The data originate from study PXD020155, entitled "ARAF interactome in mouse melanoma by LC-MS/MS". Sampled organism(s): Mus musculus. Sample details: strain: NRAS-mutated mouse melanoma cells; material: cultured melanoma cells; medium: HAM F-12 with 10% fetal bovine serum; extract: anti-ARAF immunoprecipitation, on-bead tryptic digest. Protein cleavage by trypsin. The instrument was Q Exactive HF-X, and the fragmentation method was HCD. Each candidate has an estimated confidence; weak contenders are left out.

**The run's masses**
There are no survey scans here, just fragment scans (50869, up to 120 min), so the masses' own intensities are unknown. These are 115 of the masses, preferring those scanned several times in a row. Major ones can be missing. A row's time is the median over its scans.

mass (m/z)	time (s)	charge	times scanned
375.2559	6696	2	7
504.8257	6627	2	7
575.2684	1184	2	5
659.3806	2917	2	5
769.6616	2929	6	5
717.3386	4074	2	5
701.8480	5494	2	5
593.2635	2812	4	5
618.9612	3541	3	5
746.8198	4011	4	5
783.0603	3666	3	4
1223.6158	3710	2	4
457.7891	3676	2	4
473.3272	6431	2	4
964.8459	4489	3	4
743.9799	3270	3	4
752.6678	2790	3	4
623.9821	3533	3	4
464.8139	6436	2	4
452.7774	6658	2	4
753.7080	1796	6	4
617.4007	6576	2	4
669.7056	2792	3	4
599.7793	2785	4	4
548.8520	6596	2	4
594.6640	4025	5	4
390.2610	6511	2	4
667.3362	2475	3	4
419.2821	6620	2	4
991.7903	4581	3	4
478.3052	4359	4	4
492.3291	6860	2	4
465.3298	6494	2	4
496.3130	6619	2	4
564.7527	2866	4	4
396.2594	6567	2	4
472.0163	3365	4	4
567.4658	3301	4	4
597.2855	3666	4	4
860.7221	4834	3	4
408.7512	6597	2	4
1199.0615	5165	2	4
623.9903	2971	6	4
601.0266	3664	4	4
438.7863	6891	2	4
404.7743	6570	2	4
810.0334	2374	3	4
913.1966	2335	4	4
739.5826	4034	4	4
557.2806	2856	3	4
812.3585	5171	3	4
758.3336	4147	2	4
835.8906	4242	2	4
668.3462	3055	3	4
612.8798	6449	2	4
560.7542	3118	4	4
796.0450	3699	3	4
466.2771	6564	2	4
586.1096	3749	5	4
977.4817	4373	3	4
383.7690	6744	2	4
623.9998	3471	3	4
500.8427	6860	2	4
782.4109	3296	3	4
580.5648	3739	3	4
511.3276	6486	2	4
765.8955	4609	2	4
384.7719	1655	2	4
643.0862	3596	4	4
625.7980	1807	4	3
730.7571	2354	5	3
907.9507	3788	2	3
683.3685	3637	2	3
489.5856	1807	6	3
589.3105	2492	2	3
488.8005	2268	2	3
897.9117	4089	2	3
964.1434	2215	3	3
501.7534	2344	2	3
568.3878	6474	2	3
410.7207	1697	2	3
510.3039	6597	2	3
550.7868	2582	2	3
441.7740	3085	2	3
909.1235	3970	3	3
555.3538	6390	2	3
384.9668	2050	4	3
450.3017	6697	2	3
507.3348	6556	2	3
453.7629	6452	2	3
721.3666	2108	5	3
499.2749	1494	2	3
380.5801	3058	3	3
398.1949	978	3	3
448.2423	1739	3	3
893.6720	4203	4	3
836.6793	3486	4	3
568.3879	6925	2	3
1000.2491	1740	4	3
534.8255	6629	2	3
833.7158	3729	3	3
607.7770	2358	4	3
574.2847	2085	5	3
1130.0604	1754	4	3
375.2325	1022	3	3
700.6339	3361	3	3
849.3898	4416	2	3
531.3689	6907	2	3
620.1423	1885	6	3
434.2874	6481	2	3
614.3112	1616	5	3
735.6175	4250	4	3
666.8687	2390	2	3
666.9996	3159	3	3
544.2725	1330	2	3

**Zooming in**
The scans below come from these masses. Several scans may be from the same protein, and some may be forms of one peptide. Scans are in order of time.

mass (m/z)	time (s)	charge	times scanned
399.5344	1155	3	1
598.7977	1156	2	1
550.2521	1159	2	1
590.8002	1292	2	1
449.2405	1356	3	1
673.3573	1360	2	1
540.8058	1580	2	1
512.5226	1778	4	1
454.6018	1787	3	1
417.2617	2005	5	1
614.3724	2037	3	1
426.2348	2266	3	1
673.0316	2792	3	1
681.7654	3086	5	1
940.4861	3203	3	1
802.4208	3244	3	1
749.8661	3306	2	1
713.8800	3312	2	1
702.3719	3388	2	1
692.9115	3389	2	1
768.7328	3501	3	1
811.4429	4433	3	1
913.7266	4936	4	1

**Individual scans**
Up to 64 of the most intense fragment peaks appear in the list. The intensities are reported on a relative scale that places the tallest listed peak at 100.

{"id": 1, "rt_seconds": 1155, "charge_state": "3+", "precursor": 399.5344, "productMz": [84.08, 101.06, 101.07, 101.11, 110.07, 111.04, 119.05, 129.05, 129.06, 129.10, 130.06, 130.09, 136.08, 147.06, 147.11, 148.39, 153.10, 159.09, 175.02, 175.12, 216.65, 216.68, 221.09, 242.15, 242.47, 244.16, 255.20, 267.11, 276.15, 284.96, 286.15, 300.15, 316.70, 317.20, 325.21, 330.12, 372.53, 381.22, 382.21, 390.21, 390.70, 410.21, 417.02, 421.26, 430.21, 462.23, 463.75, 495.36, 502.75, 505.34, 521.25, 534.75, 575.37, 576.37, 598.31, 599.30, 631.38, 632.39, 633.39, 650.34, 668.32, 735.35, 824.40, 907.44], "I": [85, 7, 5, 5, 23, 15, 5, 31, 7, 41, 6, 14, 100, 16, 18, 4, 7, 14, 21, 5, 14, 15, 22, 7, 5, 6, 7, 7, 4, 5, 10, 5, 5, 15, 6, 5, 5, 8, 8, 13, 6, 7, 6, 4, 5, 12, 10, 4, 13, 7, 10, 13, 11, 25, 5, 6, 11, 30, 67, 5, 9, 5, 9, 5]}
Peaks accounted for:
147.11 → y1 +K
276.15 → y2 +E
462.23 → y3 +W
599.30 → y4 +H
300.15 → y4++
824.40 → y7 +GPA
534.75 → y9++ +PM(ox)
430.21 → b4
735.35 → b7 +PAH
129.10 → y1-H2O
130.09 → y1-NH3
907.44 → y8-CH4SO
502.75 → y9-CH4SO++
101.11 → a1
84.08 → immonium K-NH3
110.07 → immonium H
159.09 → immonium W
Rank 1: KPM(ox)GPAHWEK, 99%
Protein: Protein FAM98A (Fam98a, Q3TJZ6)

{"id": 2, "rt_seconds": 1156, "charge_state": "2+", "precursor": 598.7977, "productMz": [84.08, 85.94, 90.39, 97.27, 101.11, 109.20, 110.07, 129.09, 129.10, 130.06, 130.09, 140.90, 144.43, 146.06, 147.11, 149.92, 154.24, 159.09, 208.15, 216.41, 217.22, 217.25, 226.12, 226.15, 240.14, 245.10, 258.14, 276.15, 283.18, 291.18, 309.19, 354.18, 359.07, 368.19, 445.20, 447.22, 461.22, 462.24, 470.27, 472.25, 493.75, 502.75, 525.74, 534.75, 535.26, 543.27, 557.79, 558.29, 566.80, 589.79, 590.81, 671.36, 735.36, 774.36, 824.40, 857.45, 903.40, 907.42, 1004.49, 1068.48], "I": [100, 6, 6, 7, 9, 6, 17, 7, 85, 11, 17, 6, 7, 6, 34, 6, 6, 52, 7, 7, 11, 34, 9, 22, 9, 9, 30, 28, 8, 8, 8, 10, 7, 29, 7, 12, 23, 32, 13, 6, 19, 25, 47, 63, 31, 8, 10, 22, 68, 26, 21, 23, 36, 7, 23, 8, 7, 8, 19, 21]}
The same neutral mass as scan 1, in a different charge state and at about the same time. The peaks in common include that scan's b7, y1, y2, y3, y7 and y9++.
Peaks accounted for:
147.11 → y1 +K
276.15 → y2 +E
462.24 → y3 +W
824.40 → y7
1068.48 → y9 +PM(ox)
534.75 → y9++
226.15 → b2 +KP
735.36 → b7
368.19 → b7++
461.22 → b8++ +W
525.74 → b9++ +E
129.10 → y1-H2O
130.09 → y1-NH3
258.14 → y2-H2O
445.20 → y3-NH3
1004.49 → y9-CH4SO
502.75 → y9-CH4SO++
208.15 → b2-H2O
309.19 → b3-CH4SO
671.36 → b7-CH4SO
101.11 → a1
566.80 → prec-CH4SO++
589.79 → prec-H2O++
226.12 → GPA internal
245.10 → PM(ox) internal
84.08 → immonium K-NH3
110.07 → immonium H
159.09 → immonium W
Rank 1: KPM(ox)GPAHWEK, 99%
Protein: Protein FAM98A (Fam98a, Q3TJZ6)

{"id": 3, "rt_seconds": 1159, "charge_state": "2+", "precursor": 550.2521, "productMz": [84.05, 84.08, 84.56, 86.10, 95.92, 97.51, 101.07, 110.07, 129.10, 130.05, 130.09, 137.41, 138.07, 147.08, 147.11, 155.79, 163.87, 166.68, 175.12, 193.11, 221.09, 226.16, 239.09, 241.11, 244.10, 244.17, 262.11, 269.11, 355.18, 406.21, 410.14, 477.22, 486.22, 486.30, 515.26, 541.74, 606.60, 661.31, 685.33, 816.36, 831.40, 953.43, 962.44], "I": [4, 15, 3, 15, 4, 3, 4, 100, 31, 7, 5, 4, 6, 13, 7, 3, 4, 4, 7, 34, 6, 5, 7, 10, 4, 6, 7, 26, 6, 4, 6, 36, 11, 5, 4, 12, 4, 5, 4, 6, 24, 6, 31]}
Peaks accounted for:
147.08 → y1 +Q
262.11 → y2 +D
831.40 → y7
962.44 → y8 +M
269.11 → b2 +HM
355.18 → b6++
953.43 → b8 +ED
477.22 → b8++
130.05 → y1-NH3
241.11 → a2
541.74 → prec-NH3++
84.05 → immonium E-H2O
86.10 → immonium L/I
101.07 → immonium Q
110.07 → immonium H
Rank 1: HMGRLNEDQ, 98%
Protein: YEATS domain-containing protein 2 (Yeats2, Q3TUF7)

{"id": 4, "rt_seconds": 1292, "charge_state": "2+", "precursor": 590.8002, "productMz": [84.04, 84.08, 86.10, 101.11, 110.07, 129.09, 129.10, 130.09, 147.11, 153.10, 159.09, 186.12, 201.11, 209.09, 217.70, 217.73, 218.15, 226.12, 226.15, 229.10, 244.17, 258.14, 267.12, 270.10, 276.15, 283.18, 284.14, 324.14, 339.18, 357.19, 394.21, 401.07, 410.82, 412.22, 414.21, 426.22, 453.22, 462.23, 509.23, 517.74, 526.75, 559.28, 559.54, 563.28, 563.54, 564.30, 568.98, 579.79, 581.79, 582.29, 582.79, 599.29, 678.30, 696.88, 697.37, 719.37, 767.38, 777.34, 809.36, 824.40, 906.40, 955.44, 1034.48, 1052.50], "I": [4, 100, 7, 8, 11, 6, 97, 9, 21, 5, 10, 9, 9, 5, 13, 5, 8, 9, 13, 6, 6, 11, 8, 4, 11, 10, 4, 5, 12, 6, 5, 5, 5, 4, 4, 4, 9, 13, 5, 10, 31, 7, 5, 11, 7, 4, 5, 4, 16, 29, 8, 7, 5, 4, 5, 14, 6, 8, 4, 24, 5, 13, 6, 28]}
Relative to scan 2, the neutral mass is about 15.99 Da lighter. The peaks in common include that scan's b2, y1, y2, y3 and y7. Shifted by that mass, divided by the ion's charge: that scan's b7 to 719.37, b8++ to 453.22, b9++ to 517.74, y9 to 1052.50, y9++ to 526.75.
Peaks accounted for:
147.11 → y1 +K
276.15 → y2 +E
462.23 → y3 +W
599.29 → y4 +H
767.38 → y6 +PA
824.40 → y7 +G
955.44 → y8 +M
1052.50 → y9 +P
526.75 → y9++
226.15 → b2 +KP
357.19 → b3 +M
414.21 → b4 +G
719.37 → b7 +PAH
453.22 → b8++ +W
1034.48 → b9 +E
517.74 → b9++
129.10 → y1-H2O
130.09 → y1-NH3
258.14 → y2-H2O
339.18 → b3-H2O
564.30 → b6-H2O
509.23 → b9-NH3++
101.11 → a1
581.79 → prec-H2O++
582.29 → prec-NH3++
201.11 → PM-CO internal
226.12 → GPA internal
229.10 → PM internal
324.14 → HW internal
84.04 → immonium E-H2O
84.08 → immonium K-NH3
110.07 → immonium H
159.09 → immonium W
Rank 1: KPMGPAHWEK, 99%
Protein: Protein FAM98A (Fam98a, Q3TJZ6)

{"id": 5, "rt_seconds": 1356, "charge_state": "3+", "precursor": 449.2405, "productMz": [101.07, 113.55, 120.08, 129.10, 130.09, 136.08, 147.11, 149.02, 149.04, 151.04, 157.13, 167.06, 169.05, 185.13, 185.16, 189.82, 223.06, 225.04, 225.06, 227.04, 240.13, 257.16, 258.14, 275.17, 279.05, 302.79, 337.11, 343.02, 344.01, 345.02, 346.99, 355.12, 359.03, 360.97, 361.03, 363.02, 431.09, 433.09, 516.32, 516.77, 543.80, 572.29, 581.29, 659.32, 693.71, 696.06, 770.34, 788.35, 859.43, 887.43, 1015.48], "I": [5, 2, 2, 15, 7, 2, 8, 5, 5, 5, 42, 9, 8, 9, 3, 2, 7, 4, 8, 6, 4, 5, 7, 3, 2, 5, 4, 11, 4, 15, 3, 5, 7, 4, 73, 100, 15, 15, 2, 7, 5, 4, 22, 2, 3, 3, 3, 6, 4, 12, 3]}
Peaks accounted for:
147.11 → y1 +K
275.17 → y2 +Q
516.32 → y5 +AAV
516.77 → y10++
581.29 → y11++ +E
185.13 → b2 +AI
129.10 → y1-H2O
130.09 → y1-NH3
257.16 → y2-H2O
258.14 → y2-NH3
572.29 → y11-H2O++
157.13 → a2
101.07 → immonium Q
Rank 1: AIESSARDAAVQK, 90%
Protein: YEATS domain-containing protein 2 (Yeats2, Q3TUF7)

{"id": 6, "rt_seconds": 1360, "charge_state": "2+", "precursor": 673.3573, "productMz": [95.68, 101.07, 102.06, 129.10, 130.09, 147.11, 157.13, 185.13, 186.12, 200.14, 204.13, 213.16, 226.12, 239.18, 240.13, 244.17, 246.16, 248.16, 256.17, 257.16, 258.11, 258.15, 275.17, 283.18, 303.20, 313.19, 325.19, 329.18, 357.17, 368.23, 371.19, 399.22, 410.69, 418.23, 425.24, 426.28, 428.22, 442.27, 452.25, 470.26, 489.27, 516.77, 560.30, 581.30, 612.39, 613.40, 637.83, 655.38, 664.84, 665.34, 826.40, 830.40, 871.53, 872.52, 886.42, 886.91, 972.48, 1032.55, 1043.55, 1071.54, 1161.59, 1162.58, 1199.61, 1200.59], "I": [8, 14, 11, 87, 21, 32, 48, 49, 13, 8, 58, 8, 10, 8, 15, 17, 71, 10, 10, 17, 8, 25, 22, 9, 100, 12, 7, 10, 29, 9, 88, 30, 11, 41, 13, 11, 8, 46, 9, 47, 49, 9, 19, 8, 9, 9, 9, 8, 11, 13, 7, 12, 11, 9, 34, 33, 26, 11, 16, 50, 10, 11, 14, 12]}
Same neutral mass as scan 5, at another charge and at about the same time. The peaks in common include scan 5's b2, y1, y2, y10++ and y11++.
Peaks accounted for:
147.11 → y1 +K
275.17 → y2 +Q
1032.55 → y10
516.77 → y10++
1161.59 → y11 +E
581.30 → y11++
637.83 → y12++ +I
185.13 → b2 +AI
830.40 → b8
972.48 → b10 +AA
1071.54 → b11 +V
1199.61 → b12 +Q
129.10 → y1-H2O
130.09 → y1-NH3
257.16 → y2-H2O
258.15 → y2-NH3
157.13 → a2
1043.55 → a11
664.84 → prec-NH3++
357.17 → DAAV internal
101.07 → immonium Q
102.06 → immonium E
665.34 → prec-NH3++ isotope
Rank 1: AIESSARDAAVQK, 99%
Protein: YEATS domain-containing protein 2 (Yeats2, Q3TUF7)

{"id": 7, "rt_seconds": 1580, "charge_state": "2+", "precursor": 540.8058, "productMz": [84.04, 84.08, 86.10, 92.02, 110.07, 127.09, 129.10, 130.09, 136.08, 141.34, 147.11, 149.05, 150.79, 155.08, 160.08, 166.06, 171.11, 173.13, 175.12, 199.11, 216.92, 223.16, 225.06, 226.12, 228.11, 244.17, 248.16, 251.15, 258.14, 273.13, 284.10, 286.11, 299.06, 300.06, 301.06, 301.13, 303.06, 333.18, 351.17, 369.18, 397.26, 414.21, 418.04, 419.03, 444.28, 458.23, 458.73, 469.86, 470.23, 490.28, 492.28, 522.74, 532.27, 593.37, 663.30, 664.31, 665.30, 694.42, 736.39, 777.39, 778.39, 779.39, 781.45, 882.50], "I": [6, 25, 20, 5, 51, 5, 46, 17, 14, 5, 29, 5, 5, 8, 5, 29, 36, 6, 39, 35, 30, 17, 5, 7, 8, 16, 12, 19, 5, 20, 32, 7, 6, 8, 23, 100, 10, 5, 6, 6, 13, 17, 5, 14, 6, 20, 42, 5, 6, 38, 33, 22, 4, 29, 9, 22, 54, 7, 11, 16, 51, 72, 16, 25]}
Peaks accounted for:
147.11 → y1 +K
397.26 → y3 +HL
593.37 → y5 +PV
694.42 → y6 +T
781.45 → y7 +S
882.50 → y8 +T
490.28 → y9++ +P
199.11 → b2 +TP
129.10 → y1-H2O
130.09 → y1-NH3
369.18 → b4-H2O
470.23 → b5-H2O
171.11 → a2
84.08 → immonium K-NH3
86.10 → immonium L/I
110.07 → immonium H
Rank 1: TPTSTPVHLK, 99%
Protein: YEATS domain-containing protein 2 (Yeats2, Q3TUF7)

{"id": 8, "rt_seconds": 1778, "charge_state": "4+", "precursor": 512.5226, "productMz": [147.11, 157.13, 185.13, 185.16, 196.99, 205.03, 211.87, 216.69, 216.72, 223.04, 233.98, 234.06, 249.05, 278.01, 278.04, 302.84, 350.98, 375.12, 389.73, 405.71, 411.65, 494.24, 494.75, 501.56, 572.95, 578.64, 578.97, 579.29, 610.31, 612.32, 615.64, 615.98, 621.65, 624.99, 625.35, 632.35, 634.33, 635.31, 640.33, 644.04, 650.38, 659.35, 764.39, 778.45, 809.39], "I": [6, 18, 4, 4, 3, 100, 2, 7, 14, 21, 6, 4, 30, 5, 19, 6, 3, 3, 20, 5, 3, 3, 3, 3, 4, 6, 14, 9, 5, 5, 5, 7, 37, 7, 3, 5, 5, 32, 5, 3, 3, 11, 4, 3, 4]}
Peaks accounted for: none
Rank 1: unknown

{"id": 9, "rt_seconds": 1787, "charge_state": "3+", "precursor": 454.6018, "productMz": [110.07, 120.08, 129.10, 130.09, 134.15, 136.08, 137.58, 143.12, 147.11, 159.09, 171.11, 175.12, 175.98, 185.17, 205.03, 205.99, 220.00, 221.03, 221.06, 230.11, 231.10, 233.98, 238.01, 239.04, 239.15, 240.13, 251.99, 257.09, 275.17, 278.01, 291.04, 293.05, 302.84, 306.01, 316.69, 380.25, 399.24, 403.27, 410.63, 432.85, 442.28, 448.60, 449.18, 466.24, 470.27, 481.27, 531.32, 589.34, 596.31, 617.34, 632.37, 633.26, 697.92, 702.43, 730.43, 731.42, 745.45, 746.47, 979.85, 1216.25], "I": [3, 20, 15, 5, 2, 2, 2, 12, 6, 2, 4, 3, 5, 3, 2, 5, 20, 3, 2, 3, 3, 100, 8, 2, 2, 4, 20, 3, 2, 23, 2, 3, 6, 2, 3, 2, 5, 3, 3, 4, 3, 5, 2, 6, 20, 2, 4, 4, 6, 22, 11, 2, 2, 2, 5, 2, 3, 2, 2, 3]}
Peaks accounted for:
147.11 → y1 +K
275.17 → y2 +Q
403.27 → y3 +K
531.32 → y4 +Q
632.37 → y5 +T
316.69 → y5++
745.45 → y6 +L
399.24 → b3 +RLE
470.27 → b4 +A
617.34 → b5 +F
730.43 → b6 +L
129.10 → y1-H2O
130.09 → y1-NH3
442.28 → a4
589.34 → a5
702.43 → a6
448.60 → prec-H2O+++
120.08 → immonium F
Rank 1: RLEAFLTQKQK, 99%
Protein: Dual specificity mitogen-activated protein kinase kinase 1 (Map2k1, P31938)

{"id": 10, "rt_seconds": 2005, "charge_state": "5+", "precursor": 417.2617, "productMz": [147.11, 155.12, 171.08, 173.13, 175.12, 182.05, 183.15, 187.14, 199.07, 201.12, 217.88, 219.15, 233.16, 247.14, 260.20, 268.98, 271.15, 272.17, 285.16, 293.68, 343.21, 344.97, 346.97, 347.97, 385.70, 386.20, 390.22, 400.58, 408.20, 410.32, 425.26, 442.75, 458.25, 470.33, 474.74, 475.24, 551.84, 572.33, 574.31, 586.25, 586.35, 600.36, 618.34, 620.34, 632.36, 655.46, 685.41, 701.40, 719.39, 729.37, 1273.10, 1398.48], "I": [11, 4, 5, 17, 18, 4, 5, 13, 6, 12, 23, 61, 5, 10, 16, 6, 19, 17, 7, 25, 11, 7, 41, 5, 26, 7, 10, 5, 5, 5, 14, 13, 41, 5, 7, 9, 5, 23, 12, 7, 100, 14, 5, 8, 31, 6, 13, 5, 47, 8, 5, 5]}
Peaks accounted for:
147.11 → y1 +K
260.20 → y2 +L
187.14 → y3++ +L
470.33 → y4 +P
655.46 → y6 +GK
551.84 → y10++
600.36 → y11++ +P
400.58 → y11+++
Rank 1: LKETLAKVPPNHVGKPLLK, 90%
Protein: Protein FAM98A (Fam98a, Q3TJZ6)

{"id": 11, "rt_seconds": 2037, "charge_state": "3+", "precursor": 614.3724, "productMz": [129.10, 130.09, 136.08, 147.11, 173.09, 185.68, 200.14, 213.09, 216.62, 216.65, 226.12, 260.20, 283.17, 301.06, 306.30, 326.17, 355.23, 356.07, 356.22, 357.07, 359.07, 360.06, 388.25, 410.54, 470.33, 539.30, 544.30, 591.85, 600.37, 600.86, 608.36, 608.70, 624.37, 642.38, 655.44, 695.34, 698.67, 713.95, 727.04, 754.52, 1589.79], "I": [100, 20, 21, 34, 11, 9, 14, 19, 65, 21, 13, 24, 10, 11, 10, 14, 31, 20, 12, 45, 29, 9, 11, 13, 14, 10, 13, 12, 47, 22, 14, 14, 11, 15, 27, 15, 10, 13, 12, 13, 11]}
Against scan 10, this peptide measures about 241.18 Da lighter. Recurring here: scan 10's y1, y2, y4, y6 and y11++.
Peaks accounted for:
147.11 → y1 +K
260.20 → y2 +L
470.33 → y4 +PL
655.44 → y6 +GK
754.52 → y7 +V
600.37 → y11++
713.95 → y13++ +KV
642.38 → b6
544.30 → b10++
129.10 → y1-H2O
130.09 → y1-NH3
591.85 → y11-NH3++
213.09 → b2-H2O
326.17 → b3-H2O
624.37 → b6-H2O
608.36 → prec-H2O+++
608.70 → prec-NH3+++
283.17 → GKP internal
Rank 1: ETLAKVPPNHVGKPLLK, 90%
Protein: Protein FAM98A (Fam98a, Q3TJZ6)

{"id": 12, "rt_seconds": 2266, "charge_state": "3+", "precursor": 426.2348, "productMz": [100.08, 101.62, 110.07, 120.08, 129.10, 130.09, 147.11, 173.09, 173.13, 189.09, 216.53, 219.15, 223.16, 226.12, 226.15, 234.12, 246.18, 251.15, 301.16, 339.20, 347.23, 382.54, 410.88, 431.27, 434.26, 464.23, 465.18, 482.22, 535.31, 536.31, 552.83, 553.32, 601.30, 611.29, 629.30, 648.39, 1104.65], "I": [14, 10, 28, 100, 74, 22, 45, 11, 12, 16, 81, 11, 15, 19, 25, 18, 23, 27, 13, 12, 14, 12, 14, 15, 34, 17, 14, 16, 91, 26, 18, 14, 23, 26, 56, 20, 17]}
Peaks accounted for:
147.11 → y1 +K
246.18 → y2 +V
347.23 → y3 +T
434.26 → y4 +S
535.31 → y5 +T
648.39 → y6 +L
251.15 → b2 +IH
629.30 → b6
129.10 → y1-H2O
130.09 → y1-NH3
464.23 → b5-H2O
611.29 → b6-H2O
223.16 → a2
189.09 → TS internal
110.07 → immonium H
120.08 → immonium F
Rank 1: IHGSSFLTSTVK, 99%
Protein: YEATS domain-containing protein 2 (Yeats2, Q3TUF7)

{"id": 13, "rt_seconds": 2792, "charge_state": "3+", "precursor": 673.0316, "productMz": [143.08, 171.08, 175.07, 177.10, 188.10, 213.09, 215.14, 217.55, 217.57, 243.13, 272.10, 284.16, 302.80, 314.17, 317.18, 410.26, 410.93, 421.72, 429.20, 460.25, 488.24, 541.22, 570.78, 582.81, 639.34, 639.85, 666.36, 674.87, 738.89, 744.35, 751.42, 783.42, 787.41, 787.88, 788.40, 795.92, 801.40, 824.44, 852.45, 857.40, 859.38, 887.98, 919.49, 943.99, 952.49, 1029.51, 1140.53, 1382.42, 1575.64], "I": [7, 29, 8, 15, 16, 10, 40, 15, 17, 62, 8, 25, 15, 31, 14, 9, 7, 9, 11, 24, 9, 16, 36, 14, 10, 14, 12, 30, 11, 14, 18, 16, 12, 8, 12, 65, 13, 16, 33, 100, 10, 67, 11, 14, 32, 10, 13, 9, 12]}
Peaks accounted for:
582.81 → y9++
639.34 → y10++ +I
674.87 → y11++ +A
738.89 → y12++ +Q
795.92 → y13++ +N
852.45 → y14++ +I
887.98 → y15++ +A
952.49 → y16++ +E
243.13 → b2 +IE
314.17 → b3 +A
666.36 → y11-NH3++
787.41 → y13-NH3++
943.99 → y16-NH3++
215.14 → a2
639.85 → y10++ isotope
Rank 1: IEAINQAIANEYEVRRK, 99%
Protein: Protein FAM98A (Fam98a, Q3TJZ6)

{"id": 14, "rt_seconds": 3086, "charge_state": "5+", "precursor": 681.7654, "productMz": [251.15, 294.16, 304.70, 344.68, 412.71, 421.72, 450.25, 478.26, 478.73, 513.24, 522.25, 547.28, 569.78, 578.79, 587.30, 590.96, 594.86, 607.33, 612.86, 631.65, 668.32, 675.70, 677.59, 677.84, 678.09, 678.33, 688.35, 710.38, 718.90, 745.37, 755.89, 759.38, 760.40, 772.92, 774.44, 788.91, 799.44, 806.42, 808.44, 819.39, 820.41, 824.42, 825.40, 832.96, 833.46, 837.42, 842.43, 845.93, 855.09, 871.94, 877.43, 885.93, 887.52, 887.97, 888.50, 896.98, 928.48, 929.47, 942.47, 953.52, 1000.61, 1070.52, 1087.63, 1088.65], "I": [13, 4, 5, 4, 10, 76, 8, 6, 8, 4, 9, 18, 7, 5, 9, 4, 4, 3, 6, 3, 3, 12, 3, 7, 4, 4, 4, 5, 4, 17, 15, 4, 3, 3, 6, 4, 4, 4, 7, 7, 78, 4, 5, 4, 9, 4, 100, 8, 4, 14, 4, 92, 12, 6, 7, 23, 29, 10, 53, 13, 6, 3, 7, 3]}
Peaks accounted for:
760.40 → y14++
788.91 → y15++ +G
845.93 → y16++ +N
594.86 → b11++
772.92 → b15++
808.44 → b16++ +A
837.42 → y16-NH3++
799.44 → b16-H2O++
Rank 1: KKPTPIQLNPAPDGSAVNGTSSAETNLEALQKK, 60%; else other, 40%
Protein: Dual specificity mitogen-activated protein kinase kinase 1 (Map2k1, P31938), if the peptide is right

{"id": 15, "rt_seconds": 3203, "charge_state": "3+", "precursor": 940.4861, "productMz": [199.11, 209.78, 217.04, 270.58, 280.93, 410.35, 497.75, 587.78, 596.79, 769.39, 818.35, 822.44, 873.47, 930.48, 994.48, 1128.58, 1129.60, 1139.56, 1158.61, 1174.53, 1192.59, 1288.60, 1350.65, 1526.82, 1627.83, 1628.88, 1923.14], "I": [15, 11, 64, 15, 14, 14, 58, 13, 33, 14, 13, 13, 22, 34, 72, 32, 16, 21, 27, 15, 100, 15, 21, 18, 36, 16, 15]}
Peaks accounted for:
769.39 → y7
994.48 → y9 +PQ
497.75 → y9++
1192.59 → y11 +PT
596.79 → y11++
1350.65 → y13 +GT
873.47 → b9
1158.61 → b12 +PST
1526.82 → b16
930.48 → y9-CH4SO
1128.58 → y11-CH4SO
587.78 → y11-H2O++
199.11 → TP internal
Rank 1: LSVGSVSSRPSTPTLGTPTPQTM(ox)SVSTK, 90%
Protein: Transcription initiation factor TFIID subunit 9 (Taf9, Q8VI33)

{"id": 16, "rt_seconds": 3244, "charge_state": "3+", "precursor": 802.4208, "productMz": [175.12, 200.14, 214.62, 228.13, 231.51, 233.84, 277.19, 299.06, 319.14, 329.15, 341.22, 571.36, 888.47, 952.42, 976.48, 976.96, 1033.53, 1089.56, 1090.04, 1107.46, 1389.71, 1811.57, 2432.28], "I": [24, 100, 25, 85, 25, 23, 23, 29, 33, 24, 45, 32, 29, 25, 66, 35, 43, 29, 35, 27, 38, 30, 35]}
Peaks accounted for:
175.12 → y1 +R
1389.71 → y13
976.48 → y18++
1089.56 → y20++ +LI
228.13 → b2 +NI
341.22 → b3 +L
200.14 → a2
Rank 1: NILITTNM(ox)VSQNTAESANALKR, 60%; else other, 40%
Protein: Transcription initiation factor TFIID subunit 9 (Taf9, Q8VI33), if the peptide is right

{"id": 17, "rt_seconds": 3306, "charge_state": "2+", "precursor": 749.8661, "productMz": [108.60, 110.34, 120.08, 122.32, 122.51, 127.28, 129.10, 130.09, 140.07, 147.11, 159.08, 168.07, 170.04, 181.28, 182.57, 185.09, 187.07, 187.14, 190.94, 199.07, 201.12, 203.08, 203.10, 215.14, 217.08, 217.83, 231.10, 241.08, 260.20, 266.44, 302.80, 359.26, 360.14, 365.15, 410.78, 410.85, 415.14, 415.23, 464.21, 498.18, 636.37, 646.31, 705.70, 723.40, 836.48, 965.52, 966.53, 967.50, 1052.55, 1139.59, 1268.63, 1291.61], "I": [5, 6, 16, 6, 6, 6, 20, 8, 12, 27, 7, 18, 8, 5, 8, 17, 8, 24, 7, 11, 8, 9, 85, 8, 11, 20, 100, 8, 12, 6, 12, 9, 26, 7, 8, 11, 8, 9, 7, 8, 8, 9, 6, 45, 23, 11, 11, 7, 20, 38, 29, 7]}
Peaks accounted for:
147.11 → y1 +K
260.20 → y2 +I
359.26 → y3 +V
636.37 → y5 +NY
723.40 → y6 +S
836.48 → y7 +L
965.52 → y8 +E
1052.55 → y9 +S
1139.59 → y10 +S
1268.63 → y11 +E
231.10 → b2 +TE
360.14 → b3 +E
129.10 → y1-H2O
130.09 → y1-NH3
203.10 → a2
199.07 → ES-H2O internal
201.12 → LS internal
217.08 → ES internal
365.15 → SNY internal
464.21 → SNYV internal
966.53 → y8 isotope
Rank 1: TEESSELSNYVIK, 99%
Protein: YEATS domain-containing protein 2 (Yeats2, Q3TUF7)

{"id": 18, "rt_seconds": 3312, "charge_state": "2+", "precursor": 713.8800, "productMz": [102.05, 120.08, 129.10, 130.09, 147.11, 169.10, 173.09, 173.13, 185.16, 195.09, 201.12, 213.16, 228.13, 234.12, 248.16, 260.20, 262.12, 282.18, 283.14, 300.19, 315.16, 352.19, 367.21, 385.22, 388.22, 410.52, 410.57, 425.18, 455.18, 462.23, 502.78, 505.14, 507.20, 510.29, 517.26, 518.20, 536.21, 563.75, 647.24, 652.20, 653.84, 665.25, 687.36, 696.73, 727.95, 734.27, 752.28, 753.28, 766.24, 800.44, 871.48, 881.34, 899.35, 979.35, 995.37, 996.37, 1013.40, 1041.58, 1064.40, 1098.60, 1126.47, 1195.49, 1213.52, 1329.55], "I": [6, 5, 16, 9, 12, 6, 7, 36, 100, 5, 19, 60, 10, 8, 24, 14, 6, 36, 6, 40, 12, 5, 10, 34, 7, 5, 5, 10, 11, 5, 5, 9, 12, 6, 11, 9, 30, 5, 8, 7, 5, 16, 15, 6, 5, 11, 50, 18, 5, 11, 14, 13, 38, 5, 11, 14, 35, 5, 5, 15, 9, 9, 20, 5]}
Peaks accounted for:
147.11 → y1 +K
388.22 → y4 +GPS
517.26 → y5 +E
687.36 → y7 +AV
800.44 → y8 +I
871.48 → y9 +A
1041.58 → y11 +GL
1098.60 → y12 +G
129.10 → y1-H2O
130.09 → y1-NH3
425.18 → b6-H2O
102.05 → a1
173.09 → a2
Rank 1: EAGAGGLAIAVEGPSK, 90%
Protein: Filamin-A (Flna, Q8BTM8)

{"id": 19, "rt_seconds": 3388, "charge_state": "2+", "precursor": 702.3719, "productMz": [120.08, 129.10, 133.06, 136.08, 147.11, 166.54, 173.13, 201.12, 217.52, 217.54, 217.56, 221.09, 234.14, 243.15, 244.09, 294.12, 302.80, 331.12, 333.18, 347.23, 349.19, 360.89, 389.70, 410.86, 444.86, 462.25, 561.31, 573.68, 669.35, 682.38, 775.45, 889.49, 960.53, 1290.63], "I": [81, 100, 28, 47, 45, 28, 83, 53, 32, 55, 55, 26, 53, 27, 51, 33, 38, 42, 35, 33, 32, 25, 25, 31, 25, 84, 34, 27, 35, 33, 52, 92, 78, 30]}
Peaks accounted for:
147.11 → y1 +K
234.14 → y2 +S
347.23 → y3 +L
462.25 → y4 +D
561.31 → y5 +V
775.45 → y7 +TL
889.49 → y8 +N
960.53 → y9 +A
1290.63 → y12 +SDQ
201.12 → b2 +LS
129.10 → y1-H2O
173.13 → a2
244.09 → DQ internal
331.12 → SDQ internal
Rank 1: LSDQANTLVDLSK, 99%
Protein: Small conductance calcium-activated potassium channel protein 3 (Kcnn3, P58391)

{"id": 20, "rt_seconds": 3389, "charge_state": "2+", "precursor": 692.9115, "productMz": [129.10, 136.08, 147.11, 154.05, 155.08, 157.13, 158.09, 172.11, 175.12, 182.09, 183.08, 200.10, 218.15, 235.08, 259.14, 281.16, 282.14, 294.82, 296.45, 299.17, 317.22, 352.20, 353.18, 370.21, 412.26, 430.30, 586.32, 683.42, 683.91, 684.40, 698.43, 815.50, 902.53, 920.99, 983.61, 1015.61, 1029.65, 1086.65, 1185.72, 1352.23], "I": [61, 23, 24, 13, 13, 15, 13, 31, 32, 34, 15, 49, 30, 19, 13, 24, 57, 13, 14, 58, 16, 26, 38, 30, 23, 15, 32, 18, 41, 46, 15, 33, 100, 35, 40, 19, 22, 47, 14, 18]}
Peaks accounted for:
147.11 → y1 +K
218.15 → y2 +A
317.22 → y3 +V
430.30 → y4 +L
815.50 → y8
902.53 → y9 +S
1015.61 → y10 +I
1086.65 → y11 +A
1185.72 → y12 +V
200.10 → b2 +QA
299.17 → b3 +V
370.21 → b4 +A
129.10 → y1-H2O
182.09 → b2-H2O
183.08 → b2-NH3
281.16 → b3-H2O
282.14 → b3-NH3
352.20 → b4-H2O
353.18 → b4-NH3
172.11 → a2
683.91 → prec-H2O++
684.40 → prec-NH3++
Rank 1: QAVAISSGQILVAK, 99%
Protein: YEATS domain-containing protein 2 (Yeats2, Q3TUF7)

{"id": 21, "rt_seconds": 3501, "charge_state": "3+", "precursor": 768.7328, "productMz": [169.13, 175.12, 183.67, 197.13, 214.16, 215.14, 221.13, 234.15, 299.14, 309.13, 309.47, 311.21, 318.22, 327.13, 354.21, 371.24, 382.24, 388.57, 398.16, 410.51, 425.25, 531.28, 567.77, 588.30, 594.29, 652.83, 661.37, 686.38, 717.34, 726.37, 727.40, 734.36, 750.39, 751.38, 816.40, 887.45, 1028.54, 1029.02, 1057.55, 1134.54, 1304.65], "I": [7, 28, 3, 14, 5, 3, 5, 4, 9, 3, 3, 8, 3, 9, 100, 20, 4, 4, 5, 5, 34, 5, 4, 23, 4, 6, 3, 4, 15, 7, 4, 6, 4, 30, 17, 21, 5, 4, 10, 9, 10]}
Peaks accounted for:
531.28 → y5
588.30 → y6 +G
717.34 → y7 +E
816.40 → y8 +V
887.45 → y9 +A
1057.55 → y11 +GL
1028.54 → y22++
1134.54 → b12
567.77 → b12++
1304.65 → b14 +LG
652.83 → b14++
221.13 → a2
Rank 1: FTVETRGAGTGGLGLAVEGPSEAK, 90%
Protein: Filamin-A (Flna, Q8BTM8)

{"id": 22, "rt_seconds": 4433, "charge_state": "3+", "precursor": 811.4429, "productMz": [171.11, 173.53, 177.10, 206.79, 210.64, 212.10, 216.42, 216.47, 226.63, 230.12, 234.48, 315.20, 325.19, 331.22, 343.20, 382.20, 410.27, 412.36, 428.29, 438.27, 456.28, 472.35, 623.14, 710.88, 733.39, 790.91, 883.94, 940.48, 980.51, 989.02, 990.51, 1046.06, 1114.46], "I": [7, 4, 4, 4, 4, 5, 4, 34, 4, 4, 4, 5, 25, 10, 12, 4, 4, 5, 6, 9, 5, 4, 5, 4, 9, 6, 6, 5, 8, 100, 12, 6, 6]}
Peaks accounted for:
331.22 → y2 +RR
733.39 → y13++
790.91 → y14++ +D
883.94 → y16++ +SV
940.48 → y17++ +L
989.02 → y18++ +P
171.11 → b2 +LG
343.20 → b4 +AT
456.28 → b5 +I
980.51 → y18-NH3++
325.19 → b4-H2O
438.27 → b5-H2O
315.20 → a4
428.29 → a5
382.20 → QGPV internal
Rank 1: LGATIPLSVDEGPELQGPVIDRR, 90%
Protein: DNA-directed RNA polymerase I subunit RPA12 (Polr1h, Q791N7)

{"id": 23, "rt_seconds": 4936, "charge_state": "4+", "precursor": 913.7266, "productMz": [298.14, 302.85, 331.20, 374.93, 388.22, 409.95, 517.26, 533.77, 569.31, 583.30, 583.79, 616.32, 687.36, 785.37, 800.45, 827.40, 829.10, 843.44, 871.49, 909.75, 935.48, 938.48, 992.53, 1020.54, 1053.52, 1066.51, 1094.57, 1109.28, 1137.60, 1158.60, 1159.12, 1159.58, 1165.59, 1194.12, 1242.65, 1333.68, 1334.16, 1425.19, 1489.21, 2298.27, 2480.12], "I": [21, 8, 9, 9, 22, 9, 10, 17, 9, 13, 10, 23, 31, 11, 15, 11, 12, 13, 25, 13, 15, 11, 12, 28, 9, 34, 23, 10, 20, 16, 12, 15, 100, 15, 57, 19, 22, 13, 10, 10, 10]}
Peaks accounted for:
331.20 → y3 +PSK
388.22 → y4 +G
517.26 → y5 +E
616.32 → y6 +V
687.36 → y7 +A
800.45 → y8 +I
871.49 → y9 +A
935.48 → y19++
1020.54 → y21++ +GI
1158.60 → y23++ +EF
1194.12 → y24++ +A
1242.65 → y25++ +P
938.48 → b10
1066.51 → b12 +AG
533.77 → b12++
1165.59 → b13 +V
583.30 → b13++
1333.68 → b15 +PA
827.40 → b25+++
1137.60 → a13
298.14 → PAE internal
Rank 1: AGGPGLERAEAGVPAEFGIWTREAGAGGLAIAVEGPSK at M+3, 90%
Protein: a variant or close relative of Filamin-A (Flna, Q8BTM8)

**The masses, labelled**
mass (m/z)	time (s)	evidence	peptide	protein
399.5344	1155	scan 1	KPM(ox)GPAHWEK	Fam98a
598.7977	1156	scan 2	KPM(ox)GPAHWEK	Fam98a
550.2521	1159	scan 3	HMGRLNEDQ	Yeats2
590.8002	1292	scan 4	KPMGPAHWEK	Fam98a
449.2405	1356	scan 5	AIESSARDAAVQK	Yeats2
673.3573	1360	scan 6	AIESSARDAAVQK	Yeats2
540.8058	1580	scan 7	TPTSTPVHLK	Yeats2
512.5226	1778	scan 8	no label	-
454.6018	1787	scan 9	RLEAFLTQKQK	Map2k1
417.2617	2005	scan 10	LKETLAKVPPNHVGKPLLK	Fam98a
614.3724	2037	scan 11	ETLAKVPPNHVGKPLLK	Fam98a
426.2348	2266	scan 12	IHGSSFLTSTVK	Yeats2
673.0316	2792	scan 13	IEAINQAIANEYEVRRK	Fam98a
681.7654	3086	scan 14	KKPTPIQLNPAPDGSAVNGTSSAETNLEALQKK (uncertain)	Map2k1, if the peptide is right
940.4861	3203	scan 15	LSVGSVSSRPSTPTLGTPTPQTM(ox)SVSTK	Taf9
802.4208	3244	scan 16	NILITTNM(ox)VSQNTAESANALKR (uncertain)	Taf9, if the peptide is right
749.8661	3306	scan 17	TEESSELSNYVIK	Yeats2
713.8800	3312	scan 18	EAGAGGLAIAVEGPSK	Flna
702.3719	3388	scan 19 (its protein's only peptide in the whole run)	LSDQANTLVDLSK	Kcnn3 (rests on one peptide)
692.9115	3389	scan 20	QAVAISSGQILVAK	Yeats2
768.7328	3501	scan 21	FTVETRGAGTGGLGLAVEGPSEAK	Flna
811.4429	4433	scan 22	LGATIPLSVDEGPELQGPVIDRR	Polr1h
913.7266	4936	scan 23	AGGPGLERAEAGVPAEFGIWTREAGAGGLAIAVEGPSK at M+3	a variant or close relative of Flna

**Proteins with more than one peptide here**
- Scans 1, 2, 4, 10, 11 and 13: 4 peptides of Protein FAM98A (Fam98a, Q3TJZ6). These scans cover residues 175-220 of its 515 residues.
- Scans 3, 5, 6, 7, 12, 17 and 20: 6 peptides of YEATS domain-containing protein 2 (Yeats2, Q3TUF7). These scans cover residues 29-41, 477-486, 539-550, 663-676, 1116-1128 and 1399-1407 of its 1407 residues.
- Scans 18, 21 and 23: 3 peptides of Filamin-A (Flna, Q8BTM8) or of its close relatives.